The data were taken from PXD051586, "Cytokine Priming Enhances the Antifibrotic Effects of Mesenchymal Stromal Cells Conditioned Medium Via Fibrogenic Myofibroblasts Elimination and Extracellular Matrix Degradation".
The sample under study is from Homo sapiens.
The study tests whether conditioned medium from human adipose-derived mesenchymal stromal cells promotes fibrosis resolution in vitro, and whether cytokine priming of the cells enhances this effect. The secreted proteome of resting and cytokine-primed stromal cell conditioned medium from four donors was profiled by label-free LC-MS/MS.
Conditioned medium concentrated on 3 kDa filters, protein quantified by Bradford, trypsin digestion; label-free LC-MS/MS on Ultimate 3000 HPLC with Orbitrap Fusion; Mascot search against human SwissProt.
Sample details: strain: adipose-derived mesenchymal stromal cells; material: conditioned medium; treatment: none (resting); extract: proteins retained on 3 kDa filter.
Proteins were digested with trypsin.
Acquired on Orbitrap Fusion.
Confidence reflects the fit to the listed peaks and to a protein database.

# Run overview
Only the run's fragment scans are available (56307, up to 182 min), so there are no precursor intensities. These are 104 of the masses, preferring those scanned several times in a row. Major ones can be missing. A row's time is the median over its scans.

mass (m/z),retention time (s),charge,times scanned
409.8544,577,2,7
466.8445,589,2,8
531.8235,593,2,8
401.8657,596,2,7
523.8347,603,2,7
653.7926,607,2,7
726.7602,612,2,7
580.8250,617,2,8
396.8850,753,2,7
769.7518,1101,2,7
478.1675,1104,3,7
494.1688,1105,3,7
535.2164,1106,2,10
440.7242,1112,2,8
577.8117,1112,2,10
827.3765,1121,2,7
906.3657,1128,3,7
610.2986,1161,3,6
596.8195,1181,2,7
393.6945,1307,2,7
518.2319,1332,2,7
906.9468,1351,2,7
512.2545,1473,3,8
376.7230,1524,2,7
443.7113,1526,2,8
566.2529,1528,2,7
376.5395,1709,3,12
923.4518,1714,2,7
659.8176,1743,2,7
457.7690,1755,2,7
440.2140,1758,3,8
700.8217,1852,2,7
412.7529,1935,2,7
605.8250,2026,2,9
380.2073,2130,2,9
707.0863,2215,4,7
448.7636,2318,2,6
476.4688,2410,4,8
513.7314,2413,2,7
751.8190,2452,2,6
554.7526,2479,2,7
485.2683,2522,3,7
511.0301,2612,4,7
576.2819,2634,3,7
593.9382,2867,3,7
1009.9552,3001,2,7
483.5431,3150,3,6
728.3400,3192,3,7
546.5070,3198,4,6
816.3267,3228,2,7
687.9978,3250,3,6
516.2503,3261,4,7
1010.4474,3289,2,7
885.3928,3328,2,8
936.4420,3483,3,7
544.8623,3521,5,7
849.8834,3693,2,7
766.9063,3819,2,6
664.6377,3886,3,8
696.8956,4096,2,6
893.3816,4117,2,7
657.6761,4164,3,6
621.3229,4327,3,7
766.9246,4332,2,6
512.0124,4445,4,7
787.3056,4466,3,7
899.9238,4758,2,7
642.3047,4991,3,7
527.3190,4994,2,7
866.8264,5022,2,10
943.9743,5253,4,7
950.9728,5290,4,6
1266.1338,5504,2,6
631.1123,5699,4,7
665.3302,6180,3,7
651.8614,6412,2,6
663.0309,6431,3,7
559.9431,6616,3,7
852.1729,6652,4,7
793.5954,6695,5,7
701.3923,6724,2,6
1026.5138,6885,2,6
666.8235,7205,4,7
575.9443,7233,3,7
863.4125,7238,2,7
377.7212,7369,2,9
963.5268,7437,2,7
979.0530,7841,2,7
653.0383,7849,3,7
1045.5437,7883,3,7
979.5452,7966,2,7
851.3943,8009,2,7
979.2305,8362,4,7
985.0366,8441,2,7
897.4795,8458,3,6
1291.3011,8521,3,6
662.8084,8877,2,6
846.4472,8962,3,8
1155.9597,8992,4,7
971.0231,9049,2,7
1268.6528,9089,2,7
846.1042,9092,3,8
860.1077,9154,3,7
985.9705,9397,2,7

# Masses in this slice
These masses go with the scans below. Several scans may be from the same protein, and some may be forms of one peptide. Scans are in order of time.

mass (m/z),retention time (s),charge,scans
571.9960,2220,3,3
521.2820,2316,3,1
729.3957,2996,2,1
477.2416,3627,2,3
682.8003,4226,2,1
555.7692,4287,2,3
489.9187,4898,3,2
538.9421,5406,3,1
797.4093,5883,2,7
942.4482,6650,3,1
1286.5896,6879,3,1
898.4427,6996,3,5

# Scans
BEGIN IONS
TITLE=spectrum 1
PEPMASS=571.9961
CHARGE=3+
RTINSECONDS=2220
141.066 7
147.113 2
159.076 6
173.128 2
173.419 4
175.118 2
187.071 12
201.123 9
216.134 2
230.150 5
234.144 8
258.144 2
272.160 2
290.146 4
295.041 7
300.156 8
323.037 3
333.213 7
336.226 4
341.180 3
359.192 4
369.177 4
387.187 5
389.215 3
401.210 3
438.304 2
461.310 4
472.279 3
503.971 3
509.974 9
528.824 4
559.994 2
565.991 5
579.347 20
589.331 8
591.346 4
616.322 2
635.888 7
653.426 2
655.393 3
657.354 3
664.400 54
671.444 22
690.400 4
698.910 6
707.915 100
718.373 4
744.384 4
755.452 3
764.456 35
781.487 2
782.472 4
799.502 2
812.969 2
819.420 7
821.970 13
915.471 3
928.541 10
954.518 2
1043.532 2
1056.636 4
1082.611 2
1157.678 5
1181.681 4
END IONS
Peptide: ADLSGITKEQPLKVSK
Est. probability: 0.99
Alternative assignments: none close
From: Alpha-1-antiproteinase (SERPINA1, P34955, Bos taurus), a common contaminant
Matched peaks: 707.915: y13²⁺; 664.400: y12²⁺; 764.456: y14²⁺; 671.444: y6; 579.347: y10²⁺; 821.970: y15²⁺; 187.071: b2; 928.541: y8; 201.123: internal-LS; 509.974: y14³⁺; 234.144: y2; 300.156: b3; 635.888: y11²⁺; 333.213: y3; 698.910: y13-H2O²⁺; 159.076: a2; 565.991: p-H2O³⁺; 1157.678: y10; 387.187: b4; 230.150: internal-TK; 782.472: y7-NH3; 1056.636: y9; 528.824: y9²⁺; 336.226: y6²⁺; 461.310: y4; 359.192: a4; 369.177: b4-H2O; 655.393: y12-H2O²⁺; 755.452: y14-H2O²⁺; 915.471: b9; 472.279: y13³⁺; 799.502: y7; 258.144: internal-KE; 1043.532: b10; 781.487: y7-H2O; 438.304: internal-PLKV; 812.969: y15-H2O²⁺; 173.128: internal-LS-CO; 272.160: a3; 216.134: y2-H2O; 147.113: y1; 653.426: y6-H2O

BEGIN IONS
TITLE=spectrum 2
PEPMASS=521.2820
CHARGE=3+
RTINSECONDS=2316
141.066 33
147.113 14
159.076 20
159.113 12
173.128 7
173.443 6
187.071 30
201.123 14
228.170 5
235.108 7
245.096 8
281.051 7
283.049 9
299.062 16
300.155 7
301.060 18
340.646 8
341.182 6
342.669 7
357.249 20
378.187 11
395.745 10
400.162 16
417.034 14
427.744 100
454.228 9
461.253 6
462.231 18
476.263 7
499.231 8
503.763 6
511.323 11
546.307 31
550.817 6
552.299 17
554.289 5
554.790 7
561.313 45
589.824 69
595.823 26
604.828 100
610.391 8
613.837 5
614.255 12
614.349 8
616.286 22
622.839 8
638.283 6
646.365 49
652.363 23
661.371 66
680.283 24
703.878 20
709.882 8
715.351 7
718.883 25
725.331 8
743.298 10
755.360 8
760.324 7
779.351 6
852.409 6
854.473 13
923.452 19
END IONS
Peptide: ADLSGITK[Hex]EQPLK
Est. probability: 0.40
Alternative assignments: none close
From: Alpha-1-antiproteinase (SERPINA1, P34955, Bos taurus), a common contaminant, if the peptide is right
Matched peaks: 187.071: b2; 357.249: y3; 159.076: a2; 147.113: y1; 622.839: y10-H2O²⁺; 614.349: y5; 300.155: b3; 550.817: y8-H2O²⁺

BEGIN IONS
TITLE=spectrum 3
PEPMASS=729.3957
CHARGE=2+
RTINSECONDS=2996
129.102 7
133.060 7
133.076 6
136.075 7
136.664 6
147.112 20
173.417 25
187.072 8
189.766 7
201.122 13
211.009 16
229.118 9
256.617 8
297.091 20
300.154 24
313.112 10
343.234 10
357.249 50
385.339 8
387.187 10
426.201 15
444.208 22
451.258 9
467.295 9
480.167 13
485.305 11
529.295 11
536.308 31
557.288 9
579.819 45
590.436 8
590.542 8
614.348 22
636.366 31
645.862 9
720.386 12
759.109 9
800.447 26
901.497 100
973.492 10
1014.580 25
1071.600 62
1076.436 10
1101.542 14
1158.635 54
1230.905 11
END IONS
Compared with scan 1, this peptide measures about 256.19 Da lighter. Recurring here: scan 1's b2, b3, b4 and y1. Moved by the same mass, divided by the ion's charge: scan 1's y9 to 800.447 (y6 here), y10 to 901.497 (y7 here), y10²⁺ to 451.258 (y7²⁺ here), y12²⁺ to 536.308 (y9²⁺ here), y13²⁺ to 579.819 (y10²⁺ here).
Peptide: ADLSGITK[Carboxymethyl]EQPLK
Est. probability: 0.75
Alternative assignments: none close
From: Alpha-1-antiproteinase (SERPINA1, P34955, Bos taurus), a common contaminant, if the peptide is right
Matched peaks: 901.497: y7; 1071.600: y9; 1158.635: y10; 357.249: y3; 579.819: y10²⁺; 536.308: y9²⁺; 636.366: y11²⁺; 800.447: y6; 1014.580: y8; 300.154: b3; 614.348: y5; 444.208: b5; 147.112: y1; 426.201: b5-H2O; 1101.542: b10; 201.122: internal-LS; 720.386: p-H2O²⁺; 529.295: a6; 485.305: y4; 973.492: b9; 387.187: b4; 229.118: internal-DL; 557.288: b6; 451.258: y7²⁺; 467.295: y4-H2O; 187.072: b2; 129.102: y1-H2O

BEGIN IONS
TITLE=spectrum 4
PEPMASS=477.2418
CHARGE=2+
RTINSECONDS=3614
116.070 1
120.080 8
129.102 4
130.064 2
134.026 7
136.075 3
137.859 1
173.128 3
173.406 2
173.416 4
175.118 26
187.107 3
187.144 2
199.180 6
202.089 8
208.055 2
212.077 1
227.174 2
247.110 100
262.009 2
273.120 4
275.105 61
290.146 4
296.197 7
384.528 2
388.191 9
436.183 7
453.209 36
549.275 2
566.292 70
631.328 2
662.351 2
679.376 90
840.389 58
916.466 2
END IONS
Peptide: LC[Carboxymethyl]ILYDR
Est. probability: 0.99
Alternative assignments: none close
From: Alpha-1-antiproteinase (SERPINA1, P34955, Bos taurus), a common contaminant
Matched peaks: 247.110: a2; 679.376: y5; 566.292: y4; 275.105: b2; 840.389: y6; 453.209: y3; 175.118: y1; 388.191: b3; 436.183: y3-NH3; 199.180: internal-IL-CO; 290.146: y2; 273.120: y2-NH3; 136.075: imm Y; 662.351: y5-NH3; 227.174: internal-IL

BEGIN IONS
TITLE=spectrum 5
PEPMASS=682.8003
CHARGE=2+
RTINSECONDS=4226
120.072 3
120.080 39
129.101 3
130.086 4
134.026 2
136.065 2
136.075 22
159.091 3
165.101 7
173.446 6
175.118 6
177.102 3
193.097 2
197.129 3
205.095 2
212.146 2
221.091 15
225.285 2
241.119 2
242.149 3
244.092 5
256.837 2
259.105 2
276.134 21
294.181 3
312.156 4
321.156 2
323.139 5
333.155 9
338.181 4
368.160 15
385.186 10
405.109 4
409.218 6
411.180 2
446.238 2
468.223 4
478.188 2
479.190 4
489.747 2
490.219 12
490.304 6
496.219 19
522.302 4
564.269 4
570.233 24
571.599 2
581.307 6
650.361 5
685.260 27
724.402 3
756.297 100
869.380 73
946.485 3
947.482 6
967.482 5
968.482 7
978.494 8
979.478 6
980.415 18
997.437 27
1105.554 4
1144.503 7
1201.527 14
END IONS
Peptide: YGFQIADC[Carboxymethyl]AYR
Est. probability: 0.99
Alternative assignments: none close
From: Immunoglobulin superfamily containing leucine-rich repeat protein (ISLR, O14498)
Matched peaks: 756.297: y6; 869.380: y7; 120.080: imm F; 685.260: y5; 997.437: y8; 570.233: y4; 136.075: imm Y; 276.134: internal-FQ; 496.219: b4; 980.415: y8-NH3; 221.091: b2; 368.160: b3; 1201.527: y10; 490.219: y8-H2O²⁺; 333.155: internal-GFQ; 1144.503: y9; 175.118: y1; 409.218: y3; 468.223: a4; 338.181: y2; 479.190: b4-NH3; 177.102: internal-GF-CO; 242.149: internal-QI; 446.238: internal-GFQI; 193.097: a2; 205.095: internal-GF; 321.156: y2-NH3

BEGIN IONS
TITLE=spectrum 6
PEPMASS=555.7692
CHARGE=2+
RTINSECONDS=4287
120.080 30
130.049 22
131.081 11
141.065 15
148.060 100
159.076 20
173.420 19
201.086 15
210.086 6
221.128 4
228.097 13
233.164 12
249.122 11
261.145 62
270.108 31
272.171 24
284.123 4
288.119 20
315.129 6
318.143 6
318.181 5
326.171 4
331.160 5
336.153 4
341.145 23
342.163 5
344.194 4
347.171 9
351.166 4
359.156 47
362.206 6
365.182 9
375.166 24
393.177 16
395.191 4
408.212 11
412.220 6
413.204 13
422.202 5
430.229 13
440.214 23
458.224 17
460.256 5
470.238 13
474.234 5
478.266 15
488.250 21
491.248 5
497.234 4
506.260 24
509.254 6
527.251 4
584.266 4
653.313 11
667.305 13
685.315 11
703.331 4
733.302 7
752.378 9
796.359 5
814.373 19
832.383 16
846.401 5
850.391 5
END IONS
Peptide: GTEAVGSTFLE
Est. probability: 0.99
Alternative assignments: none close
From: Alpha-1-antiproteinase (SERPINA1, P34955, Bos taurus), a common contaminant
Matched peaks: 148.060: y1; 261.145: y2; 359.156: b4; 270.108: b3-H2O; 120.080: imm F; 440.214: b5-H2O; 341.145: b4-H2O; 130.049: y1-H2O; 288.119: b3; 159.076: b2; 458.224: b5; 832.383: b9-H2O; 393.177: internal-GSTF; 141.065: b2-H2O; 201.086: internal-EA; 430.229: a5; 131.081: a2; 685.315: b8-H2O; 408.212: y3; 249.122: internal-TF; 653.313: y6; 752.378: y7; 318.143: internal-STF-H2O; 509.254: y4; 362.206: internal-TFL; 331.160: a4; 850.391: b9; 491.248: y4-H2O; 584.266: b7-H2O; 497.234: b6-H2O; 221.128: internal-TF-CO; 336.153: internal-STF; 344.194: internal-TFL-H2O; 703.331: b8

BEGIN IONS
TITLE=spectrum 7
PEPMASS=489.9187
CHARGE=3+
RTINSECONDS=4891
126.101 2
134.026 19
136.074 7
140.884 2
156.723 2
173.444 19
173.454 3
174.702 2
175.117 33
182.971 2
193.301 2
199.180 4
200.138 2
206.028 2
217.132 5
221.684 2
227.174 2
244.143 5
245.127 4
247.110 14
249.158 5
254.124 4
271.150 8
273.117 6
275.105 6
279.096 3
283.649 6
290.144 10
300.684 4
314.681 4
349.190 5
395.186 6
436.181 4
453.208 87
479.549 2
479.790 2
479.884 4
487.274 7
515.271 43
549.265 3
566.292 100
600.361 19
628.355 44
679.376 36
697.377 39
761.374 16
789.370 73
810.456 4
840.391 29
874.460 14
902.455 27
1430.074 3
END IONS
Against scan 4, this peptide measures about 514.27 Da heavier. The peaks in common include scan 4's y1, y2, y3, y4, y5 and y6. Shifted by that mass: scan 4's b2 to 789.370 (b6 here), b3 to 902.455 (b7 here).
Peptide: NRPFLC[Carboxymethyl]ILYDR
Est. probability: 0.99
Alternative assignments: none close
From: Alpha-1-antiproteinase (SERPINA1, P34955, Bos taurus), a common contaminant
Matched peaks: 566.292: y4; 453.208: y3; 789.370: b6; 628.355: b5; 515.271: b4; 679.376: y5; 175.117: y1; 840.391: y6; 902.455: b7; 600.361: a5; 761.374: a6; 247.110: internal-LC[Carboxymethyl]-CO; 874.460: a7; 290.144: y2; 271.150: b2; 136.074: imm Y; 487.274: a4; 273.117: y2-NH3; 395.186: b6²⁺; 283.649: y4²⁺; 275.105: internal-LC[Carboxymethyl]; 217.132: internal-PF-CO; 436.181: y3-NH3; 314.681: b5²⁺; 254.124: b2-NH3; 245.127: internal-PF; 199.180: internal-IL-CO; 279.096: internal-YD; 549.265: y4-NH3; 227.174: internal-IL

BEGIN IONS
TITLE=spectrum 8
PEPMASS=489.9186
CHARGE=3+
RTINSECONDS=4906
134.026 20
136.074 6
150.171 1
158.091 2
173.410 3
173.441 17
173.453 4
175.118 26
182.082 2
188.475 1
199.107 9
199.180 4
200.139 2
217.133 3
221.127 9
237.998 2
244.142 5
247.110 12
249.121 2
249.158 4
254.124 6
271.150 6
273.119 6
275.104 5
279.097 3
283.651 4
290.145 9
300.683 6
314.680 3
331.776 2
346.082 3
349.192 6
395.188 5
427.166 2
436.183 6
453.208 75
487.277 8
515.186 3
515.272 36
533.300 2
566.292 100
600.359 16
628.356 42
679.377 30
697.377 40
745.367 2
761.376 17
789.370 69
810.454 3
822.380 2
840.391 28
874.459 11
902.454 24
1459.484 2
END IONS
Same precursor as scan 7 and at about the same time. The peaks in common include scan 7's b7, y1, y2, y3, y4, y4²⁺, y5 and y6.
Peptide: NRPFLC[Carboxymethyl]ILYDR
Est. probability: 0.99
Alternative assignments: none close
From: Alpha-1-antiproteinase (SERPINA1, P34955, Bos taurus), a common contaminant
Matched peaks: 566.292: y4; 453.208: y3; 789.370: b6; 628.356: b5; 515.272: b4; 679.377: y5; 840.391: y6; 175.118: y1; 902.454: b7; 761.376: a6; 600.359: a5; 247.110: internal-LC[Carboxymethyl]-CO; 874.459: a7; 290.145: y2; 487.277: a4; 254.124: b2-NH3; 273.119: y2-NH3; 271.150: b2; 436.183: y3-NH3; 136.074: imm Y; 395.188: b6²⁺; 275.104: internal-LC[Carboxymethyl]; 283.651: y4²⁺; 314.680: b5²⁺; 279.097: internal-YD; 822.380: y6-H2O; 158.091: y1-NH3

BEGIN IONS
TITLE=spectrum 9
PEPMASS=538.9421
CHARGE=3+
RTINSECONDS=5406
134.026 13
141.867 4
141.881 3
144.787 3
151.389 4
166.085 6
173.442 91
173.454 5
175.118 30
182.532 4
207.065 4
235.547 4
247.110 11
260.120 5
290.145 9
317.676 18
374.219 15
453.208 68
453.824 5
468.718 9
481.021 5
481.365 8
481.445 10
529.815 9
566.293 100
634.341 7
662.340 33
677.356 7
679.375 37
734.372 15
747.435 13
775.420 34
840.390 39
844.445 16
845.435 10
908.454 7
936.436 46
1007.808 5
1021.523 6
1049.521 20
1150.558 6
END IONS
Against scan 7, this peptide measures about 147.07 Da heavier. Recurring here: that scan's y1, y2, y3, y4, y5 and y6. Moved by the same mass, divided by the ion's charge: scan 7's b4 to 662.340 (b5 here), b5 to 775.420 (b6 here), b6 to 936.436 (b7 here), b6²⁺ to 468.718 (b7²⁺ here), b7 to 1049.521 (b8 here).
Peptide: FNRPFLC[Carboxymethyl]ILYDR
Est. probability: 0.99
Alternative assignments: none close
From: Alpha-1-antiproteinase (SERPINA1, P34955, Bos taurus), a common contaminant
Matched peaks: 566.293: y4; 453.208: y3; 936.436: b7; 840.390: y6; 679.375: y5; 775.420: b6; 662.340: b5; 175.118: y1; 1049.521: b8; 734.372: y11²⁺; 468.718: b7²⁺; 290.145: y2; 634.341: a5; 677.356: y10²⁺; 1021.523: a8

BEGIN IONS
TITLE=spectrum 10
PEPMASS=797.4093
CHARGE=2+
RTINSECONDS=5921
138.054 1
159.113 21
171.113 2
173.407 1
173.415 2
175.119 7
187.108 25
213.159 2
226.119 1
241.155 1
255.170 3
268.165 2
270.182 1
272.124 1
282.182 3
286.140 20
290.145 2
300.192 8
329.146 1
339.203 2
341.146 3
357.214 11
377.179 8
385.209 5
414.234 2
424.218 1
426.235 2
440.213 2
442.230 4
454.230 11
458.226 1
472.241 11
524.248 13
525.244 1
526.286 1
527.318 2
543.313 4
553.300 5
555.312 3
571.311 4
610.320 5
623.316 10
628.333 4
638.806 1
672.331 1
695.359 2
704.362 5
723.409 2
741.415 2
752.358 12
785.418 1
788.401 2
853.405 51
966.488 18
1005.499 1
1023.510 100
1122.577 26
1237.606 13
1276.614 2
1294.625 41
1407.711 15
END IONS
Peptide: SVLGDVGITEVFSDR
Est. probability: 0.99
Alternative assignments: none close
From: Alpha-1-antiproteinase (SERPINA1, P34955, Bos taurus), a common contaminant
Matched peaks: 1023.510: y9; 853.405: y7; 1294.625: y12; 1122.577: y10; 187.108: b2; 159.113: a2; 286.140: internal-LGD; 966.488: y8; 1407.711: y13; 1237.606: y11; 524.248: y4; 752.358: y6; 454.230: b5-H2O; 357.214: b4; 472.241: b5; 623.316: y5; 377.179: y3; 300.192: b3; 175.119: y1; 704.362: y13²⁺; 385.209: internal-VLGD; 610.320: b7-H2O; 553.300: b6-H2O; 571.311: b6; 628.333: b7; 543.313: a6; 282.182: b3-H2O; 741.415: b8; 339.203: b4-H2O; 723.409: b8-H2O; 1276.614: y12-H2O; 788.401: p-H2O²⁺; 290.145: y2; 213.159: internal-VL; 171.113: internal-LG; 695.359: y13-H2O²⁺; 1005.499: y9-H2O; 329.146: internal-GDVG; 272.124: internal-GDV; 270.182: internal-VLG; 638.806: y12-H2O²⁺

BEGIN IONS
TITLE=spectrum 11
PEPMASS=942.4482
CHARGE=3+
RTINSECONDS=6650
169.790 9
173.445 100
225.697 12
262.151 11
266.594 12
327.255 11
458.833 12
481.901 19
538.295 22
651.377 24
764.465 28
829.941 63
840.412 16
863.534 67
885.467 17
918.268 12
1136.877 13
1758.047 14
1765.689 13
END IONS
Peptide: GC[Carboxymethyl]YTVDNEVQPSGPEDNVVIIYLSR
Est. probability: 0.90
Alternative assignments: none close
From: Immunoglobulin superfamily containing leucine-rich repeat protein (ISLR, O14498)
Matched peaks: 863.534: y7; 829.941: y15²⁺; 764.465: y6; 651.377: y5; 538.295: y4; 885.467: y16-NH3²⁺; 262.151: y2

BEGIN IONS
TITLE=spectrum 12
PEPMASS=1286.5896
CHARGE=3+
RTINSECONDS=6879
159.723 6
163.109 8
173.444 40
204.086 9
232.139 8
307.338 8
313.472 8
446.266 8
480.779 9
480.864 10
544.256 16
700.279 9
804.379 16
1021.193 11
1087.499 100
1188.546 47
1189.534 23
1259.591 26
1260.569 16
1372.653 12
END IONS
Peptide: LEEGTYSC[Carboxymethyl]LATNELGSAESSVDVALATPGEGGEDTLGR picked at isotope +1
Est. probability: 0.60
Alternative assignments: none close
From: Immunoglobulin superfamily containing leucine-rich repeat protein (ISLR, O14498), if the peptide is right
Matched peaks: 1087.499: y11; 1188.546: y12; 1259.591: y13; 544.256: y11²⁺; 804.379: y8; 1372.653: y14; 446.266: y4; 232.139: y2

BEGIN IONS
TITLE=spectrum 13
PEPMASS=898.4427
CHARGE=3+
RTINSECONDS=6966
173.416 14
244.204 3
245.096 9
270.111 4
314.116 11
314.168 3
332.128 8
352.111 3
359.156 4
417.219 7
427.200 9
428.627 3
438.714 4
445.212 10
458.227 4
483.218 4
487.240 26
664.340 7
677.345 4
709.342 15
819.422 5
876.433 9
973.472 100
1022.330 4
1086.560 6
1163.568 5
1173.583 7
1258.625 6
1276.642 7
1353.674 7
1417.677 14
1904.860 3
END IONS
Peptide: GTEAVGSTFLEAIPM[Oxidation]SLPPDVEFNR
Est. probability: 0.65
Alternative assignments: GTEAVGSTFLEAIP[Oxidation]MSLPPDVEFNR, 0.20
From: Alpha-1-antiproteinase (SERPINA1, P34955, Bos taurus), a common contaminant
Matched peaks for the leading candidate: 973.472: y8; 487.240: y8²⁺; 709.342: y12²⁺; 1417.677: y12; 314.116: internal-PM[Oxidation]S-H2O; 445.212: internal-IPM[Oxidation]S; 245.096: internal-PM[Oxidation]; 332.128: internal-PM[Oxidation]S; 1173.583: y10; 1276.642: b13; 664.340: y5; 1353.674: y12-CH4SO; 1086.560: y9; 1258.625: b13-H2O; 1163.568: b12; 458.227: b5; 359.156: b4; 270.111: b3-H2O; 677.345: y12-CH4SO²⁺; 438.714: y7²⁺; 314.168: internal-LEA

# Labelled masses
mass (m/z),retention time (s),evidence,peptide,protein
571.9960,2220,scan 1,ADLSGITKEQPLKVSK,"SERPINA1 of Bos taurus, a contaminant"
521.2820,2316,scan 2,ADLSGITK[Hex]EQPLK (only a guess),"SERPINA1 of Bos taurus, a contaminant, if the peptide is right"
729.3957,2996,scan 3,ADLSGITK[Carboxymethyl]EQPLK (uncertain),"SERPINA1 of Bos taurus, a contaminant, if the peptide is right"
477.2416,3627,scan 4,LC[Carboxymethyl]ILYDR,"SERPINA1 of Bos taurus, a contaminant"
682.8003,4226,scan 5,YGFQIADC[Carboxymethyl]AYR,ISLR
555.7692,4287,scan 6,GTEAVGSTFLE,"SERPINA1 of Bos taurus, a contaminant"
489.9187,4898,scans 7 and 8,NRPFLC[Carboxymethyl]ILYDR,"SERPINA1 of Bos taurus, a contaminant"
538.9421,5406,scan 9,FNRPFLC[Carboxymethyl]ILYDR,"SERPINA1 of Bos taurus, a contaminant"
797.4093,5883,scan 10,SVLGDVGITEVFSDR,"SERPINA1 of Bos taurus, a contaminant"
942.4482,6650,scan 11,GC[Carboxymethyl]YTVDNEVQPSGPEDNVVIIYLSR,ISLR
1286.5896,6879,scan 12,LEEGTYSC[Carboxymethyl]LATNELGSAESSVDVALATPGEGGEDTLGR picked at isotope +1 (uncertain),"ISLR, if the peptide is right"
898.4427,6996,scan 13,GTEAVGSTFLEAIPM[Oxidation]SLPPDVEFNR (site uncertain),"SERPINA1 of Bos taurus, a contaminant"

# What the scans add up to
- Scans 1, 4, 6, 7, 8, 9, 10 and 13: 7 peptides of Alpha-1-antiproteinase (SERPINA1, P34955, Bos taurus), a common contaminant. These scans cover residues 323-353 and 366-399 of its 416 residues. Scans 2 and 3 may belong here too.
- Scans 5 and 11: 2 peptides of Immunoglobulin superfamily containing leucine-rich repeat protein (ISLR, O14498). These scans cover residues 29-39 and 368-392 of its 428 residues. Scan 12 may belong here too.